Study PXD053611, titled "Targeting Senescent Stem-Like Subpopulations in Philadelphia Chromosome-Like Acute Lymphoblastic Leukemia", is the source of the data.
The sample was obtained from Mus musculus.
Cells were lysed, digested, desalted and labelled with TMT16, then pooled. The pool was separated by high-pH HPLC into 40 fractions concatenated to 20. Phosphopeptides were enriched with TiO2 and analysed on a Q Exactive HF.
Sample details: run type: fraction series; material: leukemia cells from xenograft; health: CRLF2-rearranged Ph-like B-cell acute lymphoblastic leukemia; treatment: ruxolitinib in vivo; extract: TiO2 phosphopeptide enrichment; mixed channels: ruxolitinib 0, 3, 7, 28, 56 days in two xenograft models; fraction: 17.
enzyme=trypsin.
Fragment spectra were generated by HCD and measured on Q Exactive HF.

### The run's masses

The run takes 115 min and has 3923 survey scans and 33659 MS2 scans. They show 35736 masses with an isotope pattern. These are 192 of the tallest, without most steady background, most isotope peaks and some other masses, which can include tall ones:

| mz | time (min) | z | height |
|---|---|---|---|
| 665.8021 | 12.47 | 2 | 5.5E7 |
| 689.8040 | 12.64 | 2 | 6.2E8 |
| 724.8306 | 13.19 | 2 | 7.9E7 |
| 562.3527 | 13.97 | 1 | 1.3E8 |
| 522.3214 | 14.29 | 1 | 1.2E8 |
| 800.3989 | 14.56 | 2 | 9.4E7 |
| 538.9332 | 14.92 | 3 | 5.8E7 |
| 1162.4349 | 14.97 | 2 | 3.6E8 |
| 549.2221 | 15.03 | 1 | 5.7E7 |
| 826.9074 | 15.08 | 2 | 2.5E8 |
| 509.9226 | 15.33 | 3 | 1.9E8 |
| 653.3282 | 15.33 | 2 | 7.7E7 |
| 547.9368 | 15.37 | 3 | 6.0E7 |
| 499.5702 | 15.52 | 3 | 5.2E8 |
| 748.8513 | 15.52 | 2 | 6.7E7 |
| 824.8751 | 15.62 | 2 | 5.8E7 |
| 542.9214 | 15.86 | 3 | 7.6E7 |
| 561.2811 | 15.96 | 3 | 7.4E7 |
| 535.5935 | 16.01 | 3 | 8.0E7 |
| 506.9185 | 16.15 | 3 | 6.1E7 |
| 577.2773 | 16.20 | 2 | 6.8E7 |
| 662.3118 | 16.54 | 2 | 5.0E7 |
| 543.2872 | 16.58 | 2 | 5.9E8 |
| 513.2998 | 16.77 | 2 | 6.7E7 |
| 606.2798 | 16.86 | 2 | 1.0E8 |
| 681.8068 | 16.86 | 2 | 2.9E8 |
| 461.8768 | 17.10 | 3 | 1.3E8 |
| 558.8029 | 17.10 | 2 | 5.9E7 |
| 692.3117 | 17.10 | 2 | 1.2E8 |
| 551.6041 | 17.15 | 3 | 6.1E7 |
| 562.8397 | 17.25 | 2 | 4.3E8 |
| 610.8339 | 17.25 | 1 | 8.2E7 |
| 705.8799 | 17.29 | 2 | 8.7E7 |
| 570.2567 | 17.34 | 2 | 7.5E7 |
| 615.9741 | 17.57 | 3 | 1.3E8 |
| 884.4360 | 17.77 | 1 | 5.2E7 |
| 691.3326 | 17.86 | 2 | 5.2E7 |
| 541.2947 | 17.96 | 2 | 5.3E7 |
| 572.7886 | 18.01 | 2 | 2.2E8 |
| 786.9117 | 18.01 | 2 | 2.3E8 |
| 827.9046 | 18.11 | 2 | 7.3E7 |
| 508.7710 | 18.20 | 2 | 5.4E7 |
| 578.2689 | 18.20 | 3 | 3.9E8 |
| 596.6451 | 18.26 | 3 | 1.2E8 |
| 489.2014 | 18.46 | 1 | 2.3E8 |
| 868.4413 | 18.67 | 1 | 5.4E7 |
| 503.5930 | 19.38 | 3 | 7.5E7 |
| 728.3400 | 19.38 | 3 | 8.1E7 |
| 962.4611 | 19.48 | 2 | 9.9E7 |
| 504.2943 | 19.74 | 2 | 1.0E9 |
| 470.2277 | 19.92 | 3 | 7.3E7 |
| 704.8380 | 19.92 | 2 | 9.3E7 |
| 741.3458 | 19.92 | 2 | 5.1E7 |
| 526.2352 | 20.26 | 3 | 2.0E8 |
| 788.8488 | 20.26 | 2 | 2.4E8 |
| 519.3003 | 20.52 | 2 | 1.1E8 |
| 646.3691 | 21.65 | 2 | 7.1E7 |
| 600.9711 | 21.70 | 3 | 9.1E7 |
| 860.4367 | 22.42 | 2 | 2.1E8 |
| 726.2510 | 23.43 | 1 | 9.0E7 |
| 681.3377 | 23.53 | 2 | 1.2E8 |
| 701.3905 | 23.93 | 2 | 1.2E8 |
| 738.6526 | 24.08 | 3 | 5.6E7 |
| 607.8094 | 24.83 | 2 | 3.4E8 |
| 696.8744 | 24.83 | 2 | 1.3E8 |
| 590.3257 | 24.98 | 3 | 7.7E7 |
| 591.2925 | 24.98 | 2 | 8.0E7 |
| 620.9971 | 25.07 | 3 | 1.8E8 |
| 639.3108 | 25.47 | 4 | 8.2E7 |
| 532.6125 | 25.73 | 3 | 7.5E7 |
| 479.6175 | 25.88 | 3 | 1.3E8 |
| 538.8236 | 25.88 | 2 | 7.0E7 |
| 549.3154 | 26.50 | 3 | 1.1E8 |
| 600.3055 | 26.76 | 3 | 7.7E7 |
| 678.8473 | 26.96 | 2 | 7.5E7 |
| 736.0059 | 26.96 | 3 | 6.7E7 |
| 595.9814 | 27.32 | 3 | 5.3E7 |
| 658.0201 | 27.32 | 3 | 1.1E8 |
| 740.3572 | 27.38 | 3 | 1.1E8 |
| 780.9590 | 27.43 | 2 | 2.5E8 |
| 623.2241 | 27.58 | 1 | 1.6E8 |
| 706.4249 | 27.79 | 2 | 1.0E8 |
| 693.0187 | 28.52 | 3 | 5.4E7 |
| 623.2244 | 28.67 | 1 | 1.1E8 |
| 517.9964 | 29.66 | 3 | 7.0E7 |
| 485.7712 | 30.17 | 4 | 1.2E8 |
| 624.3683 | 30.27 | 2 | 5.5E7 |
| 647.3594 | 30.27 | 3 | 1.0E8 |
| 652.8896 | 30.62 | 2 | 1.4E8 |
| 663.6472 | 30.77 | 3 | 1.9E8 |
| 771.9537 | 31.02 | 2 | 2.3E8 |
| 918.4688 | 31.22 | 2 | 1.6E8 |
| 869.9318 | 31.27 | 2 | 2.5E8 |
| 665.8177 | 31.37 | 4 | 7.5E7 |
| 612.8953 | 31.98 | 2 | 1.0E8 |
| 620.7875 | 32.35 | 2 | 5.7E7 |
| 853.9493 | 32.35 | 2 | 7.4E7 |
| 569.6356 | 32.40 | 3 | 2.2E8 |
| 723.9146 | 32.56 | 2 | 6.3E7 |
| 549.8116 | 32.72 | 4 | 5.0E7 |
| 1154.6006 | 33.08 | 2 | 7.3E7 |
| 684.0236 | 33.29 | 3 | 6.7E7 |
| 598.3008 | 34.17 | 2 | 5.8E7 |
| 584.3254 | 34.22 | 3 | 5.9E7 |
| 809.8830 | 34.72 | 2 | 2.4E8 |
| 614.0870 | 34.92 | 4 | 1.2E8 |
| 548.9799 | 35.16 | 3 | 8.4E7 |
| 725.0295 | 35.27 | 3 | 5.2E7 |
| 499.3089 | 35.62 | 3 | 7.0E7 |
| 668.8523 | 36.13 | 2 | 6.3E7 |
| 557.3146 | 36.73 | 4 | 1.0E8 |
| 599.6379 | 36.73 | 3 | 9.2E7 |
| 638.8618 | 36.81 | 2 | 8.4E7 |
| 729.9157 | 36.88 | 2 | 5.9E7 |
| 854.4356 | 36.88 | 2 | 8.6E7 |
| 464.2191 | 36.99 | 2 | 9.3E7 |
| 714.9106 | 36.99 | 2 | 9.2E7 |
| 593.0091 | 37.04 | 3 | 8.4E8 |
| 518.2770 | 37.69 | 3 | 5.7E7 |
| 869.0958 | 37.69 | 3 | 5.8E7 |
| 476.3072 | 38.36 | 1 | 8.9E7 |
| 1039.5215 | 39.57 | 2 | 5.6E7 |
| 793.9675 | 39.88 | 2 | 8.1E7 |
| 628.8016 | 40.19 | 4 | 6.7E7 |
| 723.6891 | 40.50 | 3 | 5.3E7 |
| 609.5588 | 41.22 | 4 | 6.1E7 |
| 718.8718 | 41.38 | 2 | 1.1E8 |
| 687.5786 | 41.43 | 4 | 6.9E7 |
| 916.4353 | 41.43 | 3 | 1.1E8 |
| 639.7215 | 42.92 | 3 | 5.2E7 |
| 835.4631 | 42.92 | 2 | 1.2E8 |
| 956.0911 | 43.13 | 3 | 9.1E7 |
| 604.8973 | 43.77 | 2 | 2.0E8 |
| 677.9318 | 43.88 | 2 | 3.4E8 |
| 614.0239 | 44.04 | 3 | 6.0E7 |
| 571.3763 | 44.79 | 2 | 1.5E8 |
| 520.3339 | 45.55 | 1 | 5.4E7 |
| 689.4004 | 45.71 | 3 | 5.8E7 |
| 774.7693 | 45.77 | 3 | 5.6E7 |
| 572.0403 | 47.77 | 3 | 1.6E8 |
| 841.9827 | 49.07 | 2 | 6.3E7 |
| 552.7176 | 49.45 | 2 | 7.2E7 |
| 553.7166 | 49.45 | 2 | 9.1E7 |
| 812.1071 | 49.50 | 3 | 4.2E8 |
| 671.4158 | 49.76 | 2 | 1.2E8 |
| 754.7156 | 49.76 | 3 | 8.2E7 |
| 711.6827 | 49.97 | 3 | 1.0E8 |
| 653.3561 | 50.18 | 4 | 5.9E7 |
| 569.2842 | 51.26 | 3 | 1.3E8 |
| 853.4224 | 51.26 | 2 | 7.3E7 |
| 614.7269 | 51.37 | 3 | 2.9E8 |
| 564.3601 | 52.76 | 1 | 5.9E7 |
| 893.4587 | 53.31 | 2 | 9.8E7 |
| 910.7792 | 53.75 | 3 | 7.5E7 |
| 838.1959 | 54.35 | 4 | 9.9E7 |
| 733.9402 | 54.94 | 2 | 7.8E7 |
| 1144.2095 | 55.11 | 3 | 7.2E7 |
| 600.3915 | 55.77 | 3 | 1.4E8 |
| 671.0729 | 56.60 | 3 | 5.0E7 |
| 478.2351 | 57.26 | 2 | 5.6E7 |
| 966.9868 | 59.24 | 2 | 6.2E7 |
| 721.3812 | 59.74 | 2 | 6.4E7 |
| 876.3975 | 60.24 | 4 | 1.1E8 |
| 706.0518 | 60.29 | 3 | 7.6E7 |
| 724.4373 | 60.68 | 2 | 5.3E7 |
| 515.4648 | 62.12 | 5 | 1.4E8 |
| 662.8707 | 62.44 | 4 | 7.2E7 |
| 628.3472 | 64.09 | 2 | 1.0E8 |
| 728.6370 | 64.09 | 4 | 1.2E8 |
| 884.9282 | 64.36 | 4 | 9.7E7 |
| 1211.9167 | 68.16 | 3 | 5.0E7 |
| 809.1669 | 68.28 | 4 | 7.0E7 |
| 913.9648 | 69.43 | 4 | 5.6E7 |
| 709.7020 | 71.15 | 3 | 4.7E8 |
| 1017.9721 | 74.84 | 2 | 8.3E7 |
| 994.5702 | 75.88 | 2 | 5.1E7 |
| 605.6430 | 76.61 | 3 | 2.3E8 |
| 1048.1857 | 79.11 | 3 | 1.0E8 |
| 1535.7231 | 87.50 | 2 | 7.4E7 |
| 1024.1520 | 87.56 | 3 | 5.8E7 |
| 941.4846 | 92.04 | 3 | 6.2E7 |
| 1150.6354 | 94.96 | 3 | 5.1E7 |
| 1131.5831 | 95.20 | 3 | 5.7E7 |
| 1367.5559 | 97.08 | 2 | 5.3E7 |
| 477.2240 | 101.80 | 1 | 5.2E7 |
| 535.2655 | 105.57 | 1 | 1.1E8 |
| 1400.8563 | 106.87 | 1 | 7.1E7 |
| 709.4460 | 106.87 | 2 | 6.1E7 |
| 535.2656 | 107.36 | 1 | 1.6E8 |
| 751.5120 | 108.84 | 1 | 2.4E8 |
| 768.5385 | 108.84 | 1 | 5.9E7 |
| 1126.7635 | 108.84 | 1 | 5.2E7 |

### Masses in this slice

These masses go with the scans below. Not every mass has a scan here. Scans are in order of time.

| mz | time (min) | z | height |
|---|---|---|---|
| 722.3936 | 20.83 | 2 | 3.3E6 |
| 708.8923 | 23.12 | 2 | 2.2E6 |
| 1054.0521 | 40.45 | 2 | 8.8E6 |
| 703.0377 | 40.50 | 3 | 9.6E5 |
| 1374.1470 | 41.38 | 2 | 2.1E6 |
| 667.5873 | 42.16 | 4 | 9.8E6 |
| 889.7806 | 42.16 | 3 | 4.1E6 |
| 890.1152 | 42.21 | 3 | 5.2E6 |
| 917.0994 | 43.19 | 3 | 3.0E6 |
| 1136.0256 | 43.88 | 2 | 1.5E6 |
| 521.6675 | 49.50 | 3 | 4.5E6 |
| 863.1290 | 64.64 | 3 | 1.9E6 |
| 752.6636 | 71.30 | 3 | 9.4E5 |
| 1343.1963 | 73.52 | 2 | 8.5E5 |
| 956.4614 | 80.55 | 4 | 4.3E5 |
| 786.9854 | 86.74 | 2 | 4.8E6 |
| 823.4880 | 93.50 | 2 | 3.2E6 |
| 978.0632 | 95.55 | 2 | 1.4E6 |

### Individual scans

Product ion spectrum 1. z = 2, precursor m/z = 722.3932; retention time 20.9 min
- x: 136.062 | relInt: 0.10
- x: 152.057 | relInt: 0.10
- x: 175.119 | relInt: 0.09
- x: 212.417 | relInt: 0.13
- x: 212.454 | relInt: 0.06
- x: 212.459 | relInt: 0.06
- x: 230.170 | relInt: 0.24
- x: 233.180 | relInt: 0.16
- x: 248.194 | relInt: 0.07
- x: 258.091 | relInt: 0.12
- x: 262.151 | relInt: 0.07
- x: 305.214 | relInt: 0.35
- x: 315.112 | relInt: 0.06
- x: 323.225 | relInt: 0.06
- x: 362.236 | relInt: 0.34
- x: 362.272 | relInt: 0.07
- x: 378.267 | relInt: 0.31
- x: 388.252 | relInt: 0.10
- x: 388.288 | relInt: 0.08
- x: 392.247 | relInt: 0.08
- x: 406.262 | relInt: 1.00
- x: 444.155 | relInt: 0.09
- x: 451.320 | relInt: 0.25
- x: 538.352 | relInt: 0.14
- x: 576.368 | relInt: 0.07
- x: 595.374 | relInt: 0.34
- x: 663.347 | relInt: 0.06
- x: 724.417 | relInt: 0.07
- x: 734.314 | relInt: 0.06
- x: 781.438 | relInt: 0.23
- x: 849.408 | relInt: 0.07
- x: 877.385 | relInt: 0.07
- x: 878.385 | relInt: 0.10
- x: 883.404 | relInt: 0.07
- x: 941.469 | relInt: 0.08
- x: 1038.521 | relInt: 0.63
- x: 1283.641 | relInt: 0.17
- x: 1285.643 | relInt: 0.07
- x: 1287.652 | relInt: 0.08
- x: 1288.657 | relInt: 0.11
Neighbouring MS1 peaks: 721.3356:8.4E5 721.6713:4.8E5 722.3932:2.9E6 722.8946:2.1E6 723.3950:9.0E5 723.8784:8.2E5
Fragment assignments:
internal PC[Carbamidomethyl]	258.091
whole tag	305.214
internal PC[Carbamidomethyl]G	315.112
a1+	378.267
b1+	406.262
internal PC[Carbamidomethyl]GE	444.155
y1+	451.320
y2+	538.352
y3+	595.374
b3+	663.347
y4+	724.417
y5+	781.438
b5+	849.408
y6+	941.469
y7+	1038.521
Top hit: [TMTpro]-TPC[Carbamidomethyl]GEGSK[TMTpro] [0.99]

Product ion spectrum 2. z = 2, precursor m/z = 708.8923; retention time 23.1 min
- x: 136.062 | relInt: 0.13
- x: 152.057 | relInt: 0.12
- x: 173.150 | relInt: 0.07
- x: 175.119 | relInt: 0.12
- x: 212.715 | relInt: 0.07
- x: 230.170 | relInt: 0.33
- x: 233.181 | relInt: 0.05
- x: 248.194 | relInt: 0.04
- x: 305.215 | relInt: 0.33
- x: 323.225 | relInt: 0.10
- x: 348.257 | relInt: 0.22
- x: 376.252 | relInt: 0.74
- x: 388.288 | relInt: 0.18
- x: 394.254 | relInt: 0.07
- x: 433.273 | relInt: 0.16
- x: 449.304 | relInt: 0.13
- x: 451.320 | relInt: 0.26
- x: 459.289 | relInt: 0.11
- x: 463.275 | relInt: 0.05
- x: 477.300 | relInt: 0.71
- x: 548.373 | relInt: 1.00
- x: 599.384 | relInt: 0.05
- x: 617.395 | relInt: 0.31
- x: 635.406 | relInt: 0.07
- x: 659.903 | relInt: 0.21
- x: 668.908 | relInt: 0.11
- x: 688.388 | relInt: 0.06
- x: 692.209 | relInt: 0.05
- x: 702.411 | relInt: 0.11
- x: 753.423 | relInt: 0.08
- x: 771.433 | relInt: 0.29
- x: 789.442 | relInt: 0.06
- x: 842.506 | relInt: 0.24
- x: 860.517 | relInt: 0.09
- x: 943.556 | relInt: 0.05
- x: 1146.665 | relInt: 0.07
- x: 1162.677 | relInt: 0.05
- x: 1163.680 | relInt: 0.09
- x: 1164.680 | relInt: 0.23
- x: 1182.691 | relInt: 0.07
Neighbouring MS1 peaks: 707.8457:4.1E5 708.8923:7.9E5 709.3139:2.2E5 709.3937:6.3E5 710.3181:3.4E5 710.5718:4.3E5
Fragment assignments:
whole tag	305.215
a1+	348.257
b1+	376.252
a2+	449.304
y1+	451.320
b2-H2O+	459.289
b2+	477.300
y2+	548.373
y3-H3PO4+	617.395
parent-H3PO4++	659.903
b4+	702.411
b5-H3PO4+	771.433
y5-H3PO4+	842.506
y6-H3PO4+	943.556
Top hit: [TMTpro]-ATPQS[Phospho]PK[TMTpro] [0.99]

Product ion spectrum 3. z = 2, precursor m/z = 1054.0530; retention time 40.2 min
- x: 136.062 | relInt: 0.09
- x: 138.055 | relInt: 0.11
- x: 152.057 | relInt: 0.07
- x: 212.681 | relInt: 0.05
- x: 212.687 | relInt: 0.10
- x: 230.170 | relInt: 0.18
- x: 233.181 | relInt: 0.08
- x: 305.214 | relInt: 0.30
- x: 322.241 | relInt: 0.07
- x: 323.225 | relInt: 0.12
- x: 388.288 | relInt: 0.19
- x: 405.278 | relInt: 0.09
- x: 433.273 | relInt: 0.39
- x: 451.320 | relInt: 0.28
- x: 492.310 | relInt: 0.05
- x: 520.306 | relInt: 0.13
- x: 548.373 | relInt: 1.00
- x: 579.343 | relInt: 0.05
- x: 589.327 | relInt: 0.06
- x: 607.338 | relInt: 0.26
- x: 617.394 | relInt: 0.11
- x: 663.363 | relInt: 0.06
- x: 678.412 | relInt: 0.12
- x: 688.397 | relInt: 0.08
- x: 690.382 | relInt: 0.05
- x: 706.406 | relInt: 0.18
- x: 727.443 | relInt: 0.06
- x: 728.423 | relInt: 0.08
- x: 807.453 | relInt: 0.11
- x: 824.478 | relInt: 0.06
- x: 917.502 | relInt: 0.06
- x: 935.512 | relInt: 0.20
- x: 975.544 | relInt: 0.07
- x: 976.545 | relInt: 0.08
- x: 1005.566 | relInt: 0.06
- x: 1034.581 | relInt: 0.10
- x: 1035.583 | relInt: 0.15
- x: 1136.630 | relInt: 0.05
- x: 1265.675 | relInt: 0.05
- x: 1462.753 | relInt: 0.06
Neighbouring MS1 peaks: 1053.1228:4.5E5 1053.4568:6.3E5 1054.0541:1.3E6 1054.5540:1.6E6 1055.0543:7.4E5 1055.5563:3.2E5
Fragment assignments:
whole tag	305.214
a1+	405.278
b1+	433.273
y1+	451.320
a2+	492.310
b2+	520.306
y2+	548.373
a3+	579.343
b3-H2O+	589.327
b3+	607.338
y3-H3PO4+	617.394
a4+	678.412
b4-H2O+	688.397
b4+	706.406
b5+	807.453
b6-H2O+	917.502
b6+	935.512
y6-H3PO4+	975.544
y6-H3PO4+ 13C	976.545
b7+	1034.581
Top hit: [TMTpro]-QSSVTQVTEQS[Phospho]PK[TMTpro] [0.98]

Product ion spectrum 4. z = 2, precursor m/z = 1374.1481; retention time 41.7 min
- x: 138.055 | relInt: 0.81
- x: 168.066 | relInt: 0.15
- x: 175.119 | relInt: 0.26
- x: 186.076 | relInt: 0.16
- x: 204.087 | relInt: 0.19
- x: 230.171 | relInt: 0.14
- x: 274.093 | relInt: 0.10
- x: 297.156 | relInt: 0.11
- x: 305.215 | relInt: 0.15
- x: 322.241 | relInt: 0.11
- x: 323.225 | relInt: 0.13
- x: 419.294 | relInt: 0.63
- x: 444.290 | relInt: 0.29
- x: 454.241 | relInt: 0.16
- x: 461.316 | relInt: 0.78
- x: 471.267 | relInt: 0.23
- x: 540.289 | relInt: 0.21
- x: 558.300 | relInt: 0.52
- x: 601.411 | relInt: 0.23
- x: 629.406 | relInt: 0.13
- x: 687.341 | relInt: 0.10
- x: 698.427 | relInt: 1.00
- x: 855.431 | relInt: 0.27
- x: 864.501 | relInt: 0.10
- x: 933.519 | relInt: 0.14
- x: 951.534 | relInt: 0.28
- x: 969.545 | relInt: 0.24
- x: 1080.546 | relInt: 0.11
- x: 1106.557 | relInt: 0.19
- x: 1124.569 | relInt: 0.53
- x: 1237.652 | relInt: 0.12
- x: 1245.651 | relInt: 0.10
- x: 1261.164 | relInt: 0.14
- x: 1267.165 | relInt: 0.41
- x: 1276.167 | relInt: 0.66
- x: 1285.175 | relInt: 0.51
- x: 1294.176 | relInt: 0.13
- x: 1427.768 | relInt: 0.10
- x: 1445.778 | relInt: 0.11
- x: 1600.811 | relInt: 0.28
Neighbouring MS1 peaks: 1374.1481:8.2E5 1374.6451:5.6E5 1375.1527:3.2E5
Fragment assignments:
y1+	175.119
internal PAQ	297.156
whole tag	305.215
y4-NH3+	454.241
b1+	461.316
y4+	471.267
y5-H2O+	540.289
y5+	558.300
a3+	601.411
b3+	629.406
y6+	687.341
b4-H3PO4+	698.427
y8+	855.431
y11-H2O+	1106.557
y11+	1124.569
y12+	1237.652
y15+	1600.811
Top hit: [TMTpro]-RPAS[Phospho]PSS[Phospho]PEHLPATPAESPAQR [0.55] / [TMTpro]-RPAS[Phospho]PS[Phospho]SPEHLPATPAESPAQR [0.20] / [TMTpro]-RPAS[Phospho]PSSPEHLPAT[Phospho]PAESPAQR [0.10] / [TMTpro]-RPASPS[Phospho]S[Phospho]PEHLPATPAESPAQR [0.10]

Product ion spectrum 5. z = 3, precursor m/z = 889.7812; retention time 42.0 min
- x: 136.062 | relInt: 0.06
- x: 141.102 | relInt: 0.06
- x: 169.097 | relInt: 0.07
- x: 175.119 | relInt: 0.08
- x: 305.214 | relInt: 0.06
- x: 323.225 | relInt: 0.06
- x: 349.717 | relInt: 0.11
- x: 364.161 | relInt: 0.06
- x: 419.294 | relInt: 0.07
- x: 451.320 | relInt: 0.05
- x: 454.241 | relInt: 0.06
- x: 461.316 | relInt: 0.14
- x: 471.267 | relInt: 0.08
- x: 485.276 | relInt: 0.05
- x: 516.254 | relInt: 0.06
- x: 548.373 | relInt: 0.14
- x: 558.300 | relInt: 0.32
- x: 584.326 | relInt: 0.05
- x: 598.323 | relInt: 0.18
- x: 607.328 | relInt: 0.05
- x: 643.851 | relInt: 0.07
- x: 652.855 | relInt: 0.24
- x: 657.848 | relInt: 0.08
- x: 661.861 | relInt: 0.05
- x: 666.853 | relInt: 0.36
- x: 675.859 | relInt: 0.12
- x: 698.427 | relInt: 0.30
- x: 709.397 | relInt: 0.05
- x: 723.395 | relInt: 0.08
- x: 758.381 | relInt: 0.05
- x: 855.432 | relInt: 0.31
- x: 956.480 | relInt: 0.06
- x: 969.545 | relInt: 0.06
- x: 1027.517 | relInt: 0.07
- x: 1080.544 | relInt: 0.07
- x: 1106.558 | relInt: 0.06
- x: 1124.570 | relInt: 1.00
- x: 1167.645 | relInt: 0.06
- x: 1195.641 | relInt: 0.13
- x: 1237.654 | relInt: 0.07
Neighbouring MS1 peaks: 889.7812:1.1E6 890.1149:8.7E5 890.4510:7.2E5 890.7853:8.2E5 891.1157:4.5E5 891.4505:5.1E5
Fragment assignments:
internal PA-CO	141.102
internal PA	169.097
y1+	175.119
whole tag	305.214
b4-H3PO4++	349.717
internal PEH	364.161
y4-NH3+	454.241
b1+	461.316
y4+	471.267
b7-H3PO4++	485.276
y5+	558.300
b9-H3PO4++	598.323
b10-H3PO4++	666.853
b4-H3PO4+	698.427
b11-H3PO4++	723.395
y7+	758.381
y8+	855.432
y9+	956.480
b7-H3PO4+	969.545
y10+	1027.517
y11-H2O+	1106.558
y11+	1124.570
b9-H3PO4+	1195.641
y12+	1237.654
Top hit: [TMTpro]-RPAS[Phospho]PSSPEHLPATPAESPAQR [0.95]

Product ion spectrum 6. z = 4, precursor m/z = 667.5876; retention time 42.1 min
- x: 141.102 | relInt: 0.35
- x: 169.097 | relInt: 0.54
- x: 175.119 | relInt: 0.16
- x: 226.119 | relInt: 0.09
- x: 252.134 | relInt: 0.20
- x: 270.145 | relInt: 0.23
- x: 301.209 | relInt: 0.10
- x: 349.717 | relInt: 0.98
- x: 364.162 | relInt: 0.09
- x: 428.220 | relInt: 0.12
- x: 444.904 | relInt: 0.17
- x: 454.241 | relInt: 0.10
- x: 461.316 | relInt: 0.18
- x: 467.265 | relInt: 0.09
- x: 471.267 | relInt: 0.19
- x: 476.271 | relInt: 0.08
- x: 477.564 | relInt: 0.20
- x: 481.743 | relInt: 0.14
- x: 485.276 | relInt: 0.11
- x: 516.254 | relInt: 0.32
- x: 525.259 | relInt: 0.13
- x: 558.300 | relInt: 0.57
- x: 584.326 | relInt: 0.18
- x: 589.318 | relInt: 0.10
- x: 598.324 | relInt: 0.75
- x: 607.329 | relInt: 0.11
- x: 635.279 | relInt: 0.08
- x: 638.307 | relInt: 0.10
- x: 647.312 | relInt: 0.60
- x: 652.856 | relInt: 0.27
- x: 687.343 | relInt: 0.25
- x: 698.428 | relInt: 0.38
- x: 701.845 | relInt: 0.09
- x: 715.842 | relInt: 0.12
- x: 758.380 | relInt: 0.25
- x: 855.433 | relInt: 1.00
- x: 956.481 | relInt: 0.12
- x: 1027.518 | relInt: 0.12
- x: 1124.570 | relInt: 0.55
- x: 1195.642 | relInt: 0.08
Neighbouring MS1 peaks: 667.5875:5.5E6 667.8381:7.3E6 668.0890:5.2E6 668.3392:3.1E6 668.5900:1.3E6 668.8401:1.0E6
The same neutral mass as scan 5, at another charge and at about the same time. Recurring here: scan 5's y1+, y4+, y5+, y7+, y8+, y9+, y10+ and y11+.
Fragment assignments:
internal PA-CO	141.102
internal PA	169.097
y1+	175.119
internal PAT-H2O	252.134
internal PAT	270.145
b4-H3PO4++	349.717
internal PEH	364.162
y8++	428.220
y4-NH3+	454.241
b1+	461.316
y4+	471.267
b10+++	477.564
b6-H2O++	481.743
b7-H3PO4++	485.276
b7-H2O++	525.259
y5+	558.300
b9-H3PO4++	598.324
internal PSSPEH	635.279
b9-H2O++	638.307
b9++	647.312
y6+	687.343
b4-H3PO4+	698.428
b10++	715.842
y7+	758.380
y8+	855.433
y9+	956.481
y10+	1027.518
y11+	1124.570
b9-H3PO4+	1195.642
Top hit: [TMTpro]-RPAS[Phospho]PSSPEHLPATPAESPAQR [0.98]

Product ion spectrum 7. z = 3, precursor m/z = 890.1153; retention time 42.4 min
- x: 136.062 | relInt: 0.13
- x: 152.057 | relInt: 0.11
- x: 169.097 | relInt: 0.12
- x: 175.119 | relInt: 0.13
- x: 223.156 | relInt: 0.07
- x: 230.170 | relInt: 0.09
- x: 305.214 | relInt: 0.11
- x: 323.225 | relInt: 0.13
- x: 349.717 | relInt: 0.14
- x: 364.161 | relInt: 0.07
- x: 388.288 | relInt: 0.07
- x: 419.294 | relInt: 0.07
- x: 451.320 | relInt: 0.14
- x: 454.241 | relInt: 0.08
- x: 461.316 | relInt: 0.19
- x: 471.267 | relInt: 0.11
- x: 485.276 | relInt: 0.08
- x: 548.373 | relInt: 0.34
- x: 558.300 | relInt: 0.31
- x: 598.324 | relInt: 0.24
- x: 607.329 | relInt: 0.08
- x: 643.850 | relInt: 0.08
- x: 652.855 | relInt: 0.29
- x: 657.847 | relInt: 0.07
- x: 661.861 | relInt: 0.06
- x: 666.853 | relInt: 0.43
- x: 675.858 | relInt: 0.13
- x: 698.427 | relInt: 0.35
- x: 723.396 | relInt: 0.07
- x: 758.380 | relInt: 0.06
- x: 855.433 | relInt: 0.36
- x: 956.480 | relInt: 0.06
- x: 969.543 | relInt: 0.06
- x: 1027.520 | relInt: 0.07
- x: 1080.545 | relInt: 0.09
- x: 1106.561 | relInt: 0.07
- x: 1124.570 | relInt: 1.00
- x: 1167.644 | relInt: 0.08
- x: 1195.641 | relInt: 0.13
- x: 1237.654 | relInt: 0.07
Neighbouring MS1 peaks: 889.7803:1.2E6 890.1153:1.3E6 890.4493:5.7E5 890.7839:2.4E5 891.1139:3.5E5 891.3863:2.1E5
Fragment assignments:
internal PA	169.097
y1+	175.119
whole tag	305.214
b4-H3PO4++	349.717
internal PEH	364.161
y4-NH3+	454.241
b1+	461.316
y4+	471.267
b7-H3PO4++	485.276
y5+	558.300
b9-H3PO4++	598.324
b10-H3PO4++	666.853
b4-H3PO4+	698.427
b11-H3PO4++	723.396
y7+	758.380
y8+	855.433
y9+	956.480
b7-H3PO4+	969.543
y10+	1027.520
y11-H2O+	1106.561
y11+	1124.570
b9-H3PO4+	1195.641
y12+	1237.654
Top hit: [TMTpro]-RPAS[Phospho]PSSPEHLPATPAESPAQR isolated at M+1 [0.98]

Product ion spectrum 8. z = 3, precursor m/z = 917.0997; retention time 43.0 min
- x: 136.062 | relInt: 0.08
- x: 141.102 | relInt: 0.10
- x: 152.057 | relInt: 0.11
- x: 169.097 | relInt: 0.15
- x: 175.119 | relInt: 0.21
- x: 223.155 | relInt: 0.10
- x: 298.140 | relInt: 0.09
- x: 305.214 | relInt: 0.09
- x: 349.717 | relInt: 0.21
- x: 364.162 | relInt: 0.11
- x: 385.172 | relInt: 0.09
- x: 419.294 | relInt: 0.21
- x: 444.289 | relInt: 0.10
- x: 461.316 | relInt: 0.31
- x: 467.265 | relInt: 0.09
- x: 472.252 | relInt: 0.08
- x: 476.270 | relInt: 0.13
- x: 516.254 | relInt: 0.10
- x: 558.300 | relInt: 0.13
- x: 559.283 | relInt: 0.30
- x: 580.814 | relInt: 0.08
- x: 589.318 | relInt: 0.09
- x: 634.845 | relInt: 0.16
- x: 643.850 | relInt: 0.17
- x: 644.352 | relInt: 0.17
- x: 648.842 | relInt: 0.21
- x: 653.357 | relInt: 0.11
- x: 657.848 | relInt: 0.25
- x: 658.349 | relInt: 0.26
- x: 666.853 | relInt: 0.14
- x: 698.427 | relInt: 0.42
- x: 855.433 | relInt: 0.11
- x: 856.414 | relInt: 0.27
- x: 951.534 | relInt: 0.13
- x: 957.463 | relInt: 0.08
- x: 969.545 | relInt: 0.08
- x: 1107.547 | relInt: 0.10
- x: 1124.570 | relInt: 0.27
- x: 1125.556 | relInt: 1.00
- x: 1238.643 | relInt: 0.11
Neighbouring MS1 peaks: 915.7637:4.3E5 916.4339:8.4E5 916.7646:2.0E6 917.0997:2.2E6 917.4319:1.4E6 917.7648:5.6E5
Fragment assignments:
y1+	175.119
internal PAE	298.140
whole tag	305.214
b4-H2O++	349.717
internal PEH	364.162
internal PAES	385.172
b1+	461.316
y4+	472.252
y5+	559.283
b10-H3PO4++	666.853
b4-H2O+	698.427
y8+	856.414
b7-H3PO4+	969.545
y11-H3PO4+	1107.547
Top hit: [TMTpro]-RPASPS[Phospho]SPEHLPAT[Phospho]PAESPAQ[Deamidated]R isolated at M+1 [0.55] / [TMTpro]-RPAS[Phospho]PSS[Phospho]PEHLPATPAESPAQR isolated at M+2 [0.20] / [TMTpro]-RPAS[Phospho]PS[Phospho]SPEHLPATPAESPAQR isolated at M+2 [0.10] / [TMTpro]-RPAS[Phospho]PSSPEHLPAT[Phospho]PAESPAQR isolated at M+2 [0.05]

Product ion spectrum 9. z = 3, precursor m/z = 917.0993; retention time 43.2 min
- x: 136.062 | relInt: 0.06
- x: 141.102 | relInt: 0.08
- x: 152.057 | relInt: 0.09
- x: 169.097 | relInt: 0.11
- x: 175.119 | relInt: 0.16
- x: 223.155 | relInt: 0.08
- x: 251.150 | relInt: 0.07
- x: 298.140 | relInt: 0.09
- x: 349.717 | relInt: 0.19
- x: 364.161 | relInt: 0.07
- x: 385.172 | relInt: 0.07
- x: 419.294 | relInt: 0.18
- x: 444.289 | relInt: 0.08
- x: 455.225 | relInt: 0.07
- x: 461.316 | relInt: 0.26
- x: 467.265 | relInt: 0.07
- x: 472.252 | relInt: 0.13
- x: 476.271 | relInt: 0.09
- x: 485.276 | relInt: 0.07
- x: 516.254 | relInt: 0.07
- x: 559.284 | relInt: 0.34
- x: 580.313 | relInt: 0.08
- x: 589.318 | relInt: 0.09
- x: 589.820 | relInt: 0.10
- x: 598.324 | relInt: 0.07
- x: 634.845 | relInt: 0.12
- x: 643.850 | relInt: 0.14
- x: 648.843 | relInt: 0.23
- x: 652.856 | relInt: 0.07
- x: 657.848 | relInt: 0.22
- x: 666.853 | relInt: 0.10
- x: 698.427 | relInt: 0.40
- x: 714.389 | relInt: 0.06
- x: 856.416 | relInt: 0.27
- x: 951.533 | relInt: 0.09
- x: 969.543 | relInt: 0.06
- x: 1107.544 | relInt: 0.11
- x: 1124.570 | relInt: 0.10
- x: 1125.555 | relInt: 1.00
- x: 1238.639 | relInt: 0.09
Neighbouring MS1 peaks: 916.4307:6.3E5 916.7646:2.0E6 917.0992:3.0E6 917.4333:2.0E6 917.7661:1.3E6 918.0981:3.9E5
Fragment assignments:
y1+	175.119
internal PAE	298.140
b4-H2O++	349.717
internal PEH	364.161
internal PAES	385.172
y4-NH3+	455.225
b1+	461.316
y4+	472.252
b7-H3PO4++	485.276
y5+	559.284
b9-H3PO4++	598.324
b10-H3PO4++	666.853
b4-H2O+	698.427
y8+	856.416
b7-H3PO4+	969.543
y11-H3PO4+	1107.544
Top hit: [TMTpro]-RPASPS[Phospho]SPEHLPAT[Phospho]PAESPAQ[Deamidated]R isolated at M+1 [0.90]

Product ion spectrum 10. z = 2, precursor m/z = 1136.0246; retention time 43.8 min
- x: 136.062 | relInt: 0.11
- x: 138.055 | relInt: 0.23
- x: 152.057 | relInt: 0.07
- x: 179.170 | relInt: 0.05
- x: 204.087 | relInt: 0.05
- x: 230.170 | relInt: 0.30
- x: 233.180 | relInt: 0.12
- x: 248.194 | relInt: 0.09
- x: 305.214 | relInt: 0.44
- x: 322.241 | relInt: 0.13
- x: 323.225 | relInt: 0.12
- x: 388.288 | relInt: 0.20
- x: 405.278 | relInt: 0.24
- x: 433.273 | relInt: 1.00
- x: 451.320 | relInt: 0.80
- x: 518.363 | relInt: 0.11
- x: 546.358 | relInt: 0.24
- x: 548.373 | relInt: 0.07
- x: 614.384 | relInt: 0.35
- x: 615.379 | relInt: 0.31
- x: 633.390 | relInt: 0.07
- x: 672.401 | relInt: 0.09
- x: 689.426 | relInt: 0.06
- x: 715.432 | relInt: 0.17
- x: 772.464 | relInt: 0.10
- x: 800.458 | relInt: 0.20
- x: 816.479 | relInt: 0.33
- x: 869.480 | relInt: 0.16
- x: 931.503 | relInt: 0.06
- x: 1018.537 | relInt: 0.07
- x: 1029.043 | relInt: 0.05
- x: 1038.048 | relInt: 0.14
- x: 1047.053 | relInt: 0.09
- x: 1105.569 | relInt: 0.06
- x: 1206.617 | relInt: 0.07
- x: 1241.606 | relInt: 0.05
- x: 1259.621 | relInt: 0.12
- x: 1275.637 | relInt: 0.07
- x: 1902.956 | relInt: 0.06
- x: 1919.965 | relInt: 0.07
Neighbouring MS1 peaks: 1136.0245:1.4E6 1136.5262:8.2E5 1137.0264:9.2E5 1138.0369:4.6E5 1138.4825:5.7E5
Fragment assignments:
whole tag	305.214
a1+	405.278
b1+	433.273
y1+	451.320
a2+	518.363
b2+	546.358
y2+	614.384
b3-H3PO4+	615.379
b4-H3PO4+	672.401
y3+	715.432
b5-H3PO4+	800.458
y4+	816.479
y5+	931.503
y6+	1018.537
y7+	1105.569
y8+	1206.617
y9-H3PO4+	1275.637
Top hit: [TMTpro]-QLS[Phospho]GQS[Phospho]TSSDTTYK[TMTpro] [0.95]

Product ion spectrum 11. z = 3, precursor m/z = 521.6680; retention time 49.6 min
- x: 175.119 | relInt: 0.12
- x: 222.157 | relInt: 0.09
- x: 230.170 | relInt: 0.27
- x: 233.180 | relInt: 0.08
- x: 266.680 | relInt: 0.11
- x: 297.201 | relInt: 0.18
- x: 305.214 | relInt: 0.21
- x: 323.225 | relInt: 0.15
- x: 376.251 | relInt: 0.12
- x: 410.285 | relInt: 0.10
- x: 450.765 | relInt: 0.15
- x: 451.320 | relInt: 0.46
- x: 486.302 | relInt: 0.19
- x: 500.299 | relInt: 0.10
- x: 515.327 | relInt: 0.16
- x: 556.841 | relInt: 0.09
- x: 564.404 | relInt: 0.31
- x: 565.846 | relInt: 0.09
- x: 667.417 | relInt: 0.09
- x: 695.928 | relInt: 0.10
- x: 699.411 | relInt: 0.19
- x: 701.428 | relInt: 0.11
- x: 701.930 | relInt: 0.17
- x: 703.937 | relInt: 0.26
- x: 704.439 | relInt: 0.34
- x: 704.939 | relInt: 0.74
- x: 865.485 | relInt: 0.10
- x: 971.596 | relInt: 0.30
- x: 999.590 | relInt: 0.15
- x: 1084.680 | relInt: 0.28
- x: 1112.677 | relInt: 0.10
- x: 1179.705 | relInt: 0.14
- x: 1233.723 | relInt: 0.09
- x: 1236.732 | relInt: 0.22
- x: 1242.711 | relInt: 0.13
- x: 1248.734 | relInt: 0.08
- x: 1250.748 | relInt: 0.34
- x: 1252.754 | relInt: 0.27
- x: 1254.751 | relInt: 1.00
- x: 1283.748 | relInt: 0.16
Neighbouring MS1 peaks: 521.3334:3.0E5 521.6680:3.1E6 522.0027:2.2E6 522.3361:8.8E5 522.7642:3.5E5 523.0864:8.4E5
Fragment assignments:
b2++	266.680
whole tag	305.214
b1+	376.251
b6++	450.765
y1+	451.320
b7++	500.299
b2-NH3+	515.327
b8++	556.841
y2+	564.404
b4-NH3+	699.411
a7+	971.596
b7+	999.590
a8+	1084.680
b8+	1112.677
Top hit: [TMTpro]-ARPSPSVIK[TMTpro] [0.99]

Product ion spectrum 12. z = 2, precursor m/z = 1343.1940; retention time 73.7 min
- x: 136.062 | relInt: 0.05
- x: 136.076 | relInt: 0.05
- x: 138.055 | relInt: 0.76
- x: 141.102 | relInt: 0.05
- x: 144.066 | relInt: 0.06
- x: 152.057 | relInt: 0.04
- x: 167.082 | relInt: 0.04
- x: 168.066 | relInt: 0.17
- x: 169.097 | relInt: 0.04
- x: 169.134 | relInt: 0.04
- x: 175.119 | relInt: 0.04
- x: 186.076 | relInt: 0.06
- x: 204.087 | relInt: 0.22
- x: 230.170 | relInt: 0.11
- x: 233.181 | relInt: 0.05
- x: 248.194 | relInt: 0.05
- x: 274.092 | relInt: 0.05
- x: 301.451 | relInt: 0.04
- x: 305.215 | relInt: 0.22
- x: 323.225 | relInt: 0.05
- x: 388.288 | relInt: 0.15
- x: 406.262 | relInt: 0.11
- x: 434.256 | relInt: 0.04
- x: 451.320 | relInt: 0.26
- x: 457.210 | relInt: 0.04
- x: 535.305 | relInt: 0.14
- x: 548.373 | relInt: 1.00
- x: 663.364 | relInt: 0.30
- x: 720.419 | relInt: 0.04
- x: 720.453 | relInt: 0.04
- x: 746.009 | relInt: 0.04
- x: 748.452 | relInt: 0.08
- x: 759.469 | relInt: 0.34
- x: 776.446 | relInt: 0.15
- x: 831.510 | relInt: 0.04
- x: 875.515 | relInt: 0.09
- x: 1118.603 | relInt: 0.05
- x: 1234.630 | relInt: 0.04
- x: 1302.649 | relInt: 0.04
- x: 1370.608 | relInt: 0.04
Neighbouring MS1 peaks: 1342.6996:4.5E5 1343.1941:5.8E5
Fragment assignments:
internal AP-CO	141.102
internal AP	169.097
whole tag	305.215
b1+	406.262
y1+	451.320
b2+	535.305
y2+	548.373
b3+	663.364
a4+	748.452
y4+	759.469
b4+	776.446
b5+	875.515
b7+	1118.603
b9-H3PO4+	1302.649
Top hit: [TMTpro]-TEQIVNEDS[Phospho]QAAALAPNPK[TMTpro] isolated at M+1 [0.98]

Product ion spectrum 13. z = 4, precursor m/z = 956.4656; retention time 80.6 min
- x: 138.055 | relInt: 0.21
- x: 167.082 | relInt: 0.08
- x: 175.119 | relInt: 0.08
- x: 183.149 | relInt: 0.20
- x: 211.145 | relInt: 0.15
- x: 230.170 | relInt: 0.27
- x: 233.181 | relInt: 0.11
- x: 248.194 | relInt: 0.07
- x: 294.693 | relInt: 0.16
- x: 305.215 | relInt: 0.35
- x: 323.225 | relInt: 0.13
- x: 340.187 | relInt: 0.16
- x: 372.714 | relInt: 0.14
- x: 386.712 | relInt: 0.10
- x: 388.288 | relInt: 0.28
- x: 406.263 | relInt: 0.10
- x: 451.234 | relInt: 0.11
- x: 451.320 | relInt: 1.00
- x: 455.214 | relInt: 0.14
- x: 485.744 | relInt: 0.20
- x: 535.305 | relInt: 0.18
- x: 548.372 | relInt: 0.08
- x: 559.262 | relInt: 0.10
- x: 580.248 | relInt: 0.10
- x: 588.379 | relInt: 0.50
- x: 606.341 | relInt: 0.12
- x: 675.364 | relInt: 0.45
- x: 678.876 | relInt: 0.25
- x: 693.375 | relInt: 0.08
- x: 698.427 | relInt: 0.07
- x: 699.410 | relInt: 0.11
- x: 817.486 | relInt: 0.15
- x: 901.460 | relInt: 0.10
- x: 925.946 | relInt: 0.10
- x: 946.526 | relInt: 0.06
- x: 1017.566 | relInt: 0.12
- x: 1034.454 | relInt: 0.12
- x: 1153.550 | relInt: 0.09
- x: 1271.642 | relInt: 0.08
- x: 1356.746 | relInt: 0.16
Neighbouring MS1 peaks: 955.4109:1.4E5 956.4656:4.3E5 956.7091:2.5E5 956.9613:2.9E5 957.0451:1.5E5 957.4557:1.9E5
Fragment assignments:
internal PL-CO	183.149
internal PL	211.145
y2++	294.693
whole tag	305.215
internal PLE	340.187
b1+	406.263
y1+	451.320
internal IEDP	455.214
b2+	535.305
internal PSHGSN	580.248
y2+	588.379
b3+	606.341
b4-H3PO4+	675.364
y9++	678.876
y3-H2O+	698.427
y3-NH3+	699.410
y4+	817.486
b6-H3PO4+	901.460
y5+	946.526
y6+	1017.566
y9+	1356.746
Top hit: [TMTpro]-TEAS[Phospho]PESMLSPSHGSNLIEDPLEAETQHK[TMTpro] [0.85]

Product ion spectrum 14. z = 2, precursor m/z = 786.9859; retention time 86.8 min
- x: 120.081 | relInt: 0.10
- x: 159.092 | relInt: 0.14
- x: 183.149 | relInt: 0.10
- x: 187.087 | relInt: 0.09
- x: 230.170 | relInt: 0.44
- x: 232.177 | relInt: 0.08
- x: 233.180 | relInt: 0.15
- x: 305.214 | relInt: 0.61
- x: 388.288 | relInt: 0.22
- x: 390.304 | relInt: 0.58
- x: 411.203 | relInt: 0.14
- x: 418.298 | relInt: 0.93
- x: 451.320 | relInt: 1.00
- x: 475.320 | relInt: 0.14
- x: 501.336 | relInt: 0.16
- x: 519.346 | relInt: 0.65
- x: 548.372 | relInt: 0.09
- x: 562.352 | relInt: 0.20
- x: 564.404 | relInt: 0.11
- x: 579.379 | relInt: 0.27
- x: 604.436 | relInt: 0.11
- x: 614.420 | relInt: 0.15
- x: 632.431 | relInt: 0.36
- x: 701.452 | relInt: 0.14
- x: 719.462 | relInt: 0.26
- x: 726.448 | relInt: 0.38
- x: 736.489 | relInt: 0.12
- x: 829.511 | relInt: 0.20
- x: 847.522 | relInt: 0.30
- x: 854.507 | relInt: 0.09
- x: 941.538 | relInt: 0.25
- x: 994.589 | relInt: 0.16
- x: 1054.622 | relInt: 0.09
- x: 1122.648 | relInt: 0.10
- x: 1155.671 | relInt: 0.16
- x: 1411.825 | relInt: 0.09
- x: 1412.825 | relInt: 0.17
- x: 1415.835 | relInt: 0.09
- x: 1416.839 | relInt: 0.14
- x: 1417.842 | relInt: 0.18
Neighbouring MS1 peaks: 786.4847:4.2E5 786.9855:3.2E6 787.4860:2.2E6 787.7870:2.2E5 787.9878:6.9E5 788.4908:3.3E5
Fragment assignments:
imm(F)	120.081
whole tag	305.214
a1+	390.304
b1+	418.298
y1+	451.320
b2-H2O+	501.336
b2+	519.346
y2-NH3+	562.352
y2+	579.379
a3+	604.436
b3-H2O+	614.420
b3+	632.431
b4-H2O+	701.452
b4+	719.462
y3+	726.448
b5-H2O+	829.511
b5+	847.522
y4+	854.507
y5+	941.538
b6+	994.589
y6+	1054.622
b7+	1122.648
y7+	1155.671
Top hit: [TMTpro]-LTLSQFQK[TMTpro] [0.99]

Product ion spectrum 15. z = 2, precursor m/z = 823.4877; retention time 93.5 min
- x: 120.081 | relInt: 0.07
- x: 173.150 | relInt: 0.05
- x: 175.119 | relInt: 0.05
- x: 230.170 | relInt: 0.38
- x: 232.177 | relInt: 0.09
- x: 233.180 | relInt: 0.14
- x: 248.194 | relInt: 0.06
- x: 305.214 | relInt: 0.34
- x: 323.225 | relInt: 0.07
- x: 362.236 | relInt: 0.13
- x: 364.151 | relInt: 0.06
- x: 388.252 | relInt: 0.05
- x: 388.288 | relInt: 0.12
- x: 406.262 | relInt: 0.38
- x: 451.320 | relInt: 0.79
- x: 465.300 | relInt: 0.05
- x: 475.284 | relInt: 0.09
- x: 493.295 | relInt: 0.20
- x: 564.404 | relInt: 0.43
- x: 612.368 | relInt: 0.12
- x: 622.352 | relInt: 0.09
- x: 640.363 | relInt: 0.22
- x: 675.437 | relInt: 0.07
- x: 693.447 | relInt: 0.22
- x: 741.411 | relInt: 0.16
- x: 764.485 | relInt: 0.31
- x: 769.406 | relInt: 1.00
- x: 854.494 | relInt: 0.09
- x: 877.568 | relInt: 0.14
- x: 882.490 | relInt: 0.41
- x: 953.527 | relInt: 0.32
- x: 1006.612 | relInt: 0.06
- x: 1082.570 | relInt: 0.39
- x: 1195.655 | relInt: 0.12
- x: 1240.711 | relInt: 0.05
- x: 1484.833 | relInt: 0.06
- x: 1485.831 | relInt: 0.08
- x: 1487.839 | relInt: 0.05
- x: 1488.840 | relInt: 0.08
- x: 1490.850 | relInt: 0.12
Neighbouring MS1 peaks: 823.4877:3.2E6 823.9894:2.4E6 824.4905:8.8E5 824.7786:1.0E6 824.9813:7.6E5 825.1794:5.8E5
Fragment assignments:
imm(F)	120.081
whole tag	305.214
internal SFE	364.151
b1+	406.262
y1+	451.320
a2+	465.300
b2-H2O+	475.284
b2+	493.295
y2+	564.404
a3+	612.368
b3-H2O+	622.352
b3+	640.363
y3-H2O+	675.437
y3+	693.447
a4+	741.411
y4+	764.485
b4+	769.406
a5+	854.494
y5+	877.568
b5+	882.490
b6+	953.527
y6+	1006.612
b7+	1082.570
b8+	1195.655
y8+	1240.711
Top hit: [TMTpro]-TSFEIAELK[TMTpro] [0.99]

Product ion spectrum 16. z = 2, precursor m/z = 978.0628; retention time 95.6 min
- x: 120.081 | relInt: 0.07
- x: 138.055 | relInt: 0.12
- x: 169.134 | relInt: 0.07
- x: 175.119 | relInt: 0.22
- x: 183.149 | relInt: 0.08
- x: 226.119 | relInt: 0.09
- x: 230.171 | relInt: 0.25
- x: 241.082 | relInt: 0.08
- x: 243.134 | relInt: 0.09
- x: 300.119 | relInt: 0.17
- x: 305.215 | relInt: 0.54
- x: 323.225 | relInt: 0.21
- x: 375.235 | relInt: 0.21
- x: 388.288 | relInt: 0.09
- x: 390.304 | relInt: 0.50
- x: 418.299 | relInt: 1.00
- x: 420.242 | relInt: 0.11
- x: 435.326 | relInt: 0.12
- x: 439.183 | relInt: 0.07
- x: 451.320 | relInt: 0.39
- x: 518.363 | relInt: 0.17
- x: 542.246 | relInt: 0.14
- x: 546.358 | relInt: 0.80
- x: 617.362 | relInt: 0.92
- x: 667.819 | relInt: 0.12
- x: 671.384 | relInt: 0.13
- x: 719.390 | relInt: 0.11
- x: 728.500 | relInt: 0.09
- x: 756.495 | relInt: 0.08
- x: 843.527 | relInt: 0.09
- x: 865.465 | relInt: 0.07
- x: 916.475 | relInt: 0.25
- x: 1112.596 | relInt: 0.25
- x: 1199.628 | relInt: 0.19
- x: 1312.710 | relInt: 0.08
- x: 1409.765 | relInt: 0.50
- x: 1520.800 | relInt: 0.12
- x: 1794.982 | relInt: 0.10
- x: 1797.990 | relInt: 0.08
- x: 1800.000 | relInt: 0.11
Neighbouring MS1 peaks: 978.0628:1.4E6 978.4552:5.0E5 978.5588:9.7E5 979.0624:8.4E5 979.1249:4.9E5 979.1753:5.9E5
Fragment assignments:
y1+	175.119
internal QP	226.119
internal IE	243.134
internal PSD	300.119
whole tag	305.215
y3+	375.235
a1+	390.304
b1+	418.299
a2+	518.363
internal PSDIE	542.246
b2+	546.358
y5+	617.362
a4+	728.500
b4+	756.495
b5+	843.527
y8+	916.475
y10+	1112.596
y11+	1199.628
y12+	1312.710
y13+	1409.765
y14-NH3+	1520.800
Top hit: [TMTpro]-LQPLSPVPSDIEISR [0.99]

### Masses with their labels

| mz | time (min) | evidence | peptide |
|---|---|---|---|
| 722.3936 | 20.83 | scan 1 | [TMTpro]-TPC[Carbamidomethyl]GEGSK[TMTpro] |
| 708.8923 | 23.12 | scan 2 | [TMTpro]-ATPQS[Phospho]PK[TMTpro] |
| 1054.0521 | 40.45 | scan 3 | [TMTpro]-QSSVTQVTEQS[Phospho]PK[TMTpro] |
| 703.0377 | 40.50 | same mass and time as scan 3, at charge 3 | [TMTpro]-QSSVTQVTEQS[Phospho]PK[TMTpro] |
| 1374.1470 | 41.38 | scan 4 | [TMTpro]-RPAS[Phospho]PSS[Phospho]PEHLPATPAESPAQR (site uncertain) |
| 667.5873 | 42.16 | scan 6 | [TMTpro]-RPAS[Phospho]PSSPEHLPATPAESPAQR |
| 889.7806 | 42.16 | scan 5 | [TMTpro]-RPAS[Phospho]PSSPEHLPATPAESPAQR |
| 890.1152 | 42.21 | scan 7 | [TMTpro]-RPAS[Phospho]PSSPEHLPATPAESPAQR isolated at M+1 |
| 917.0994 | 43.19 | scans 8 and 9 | [TMTpro]-RPASPS[Phospho]SPEHLPAT[Phospho]PAESPAQ[Deamidated]R isolated at M+1 |
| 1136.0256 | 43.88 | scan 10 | [TMTpro]-QLS[Phospho]GQS[Phospho]TSSDTTYK[TMTpro] |
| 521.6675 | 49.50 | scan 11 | [TMTpro]-ARPSPSVIK[TMTpro] |
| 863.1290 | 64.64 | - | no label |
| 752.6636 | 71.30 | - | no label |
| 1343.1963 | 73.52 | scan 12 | [TMTpro]-TEQIVNEDS[Phospho]QAAALAPNPK[TMTpro] isolated at M+1 |
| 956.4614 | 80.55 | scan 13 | [TMTpro]-TEAS[Phospho]PESMLSPSHGSNLIEDPLEAETQHK[TMTpro] |
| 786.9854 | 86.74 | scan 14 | [TMTpro]-LTLSQFQK[TMTpro] |
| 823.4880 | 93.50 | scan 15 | [TMTpro]-TSFEIAELK[TMTpro] |
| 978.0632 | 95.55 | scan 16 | [TMTpro]-LQPLSPVPSDIEISR |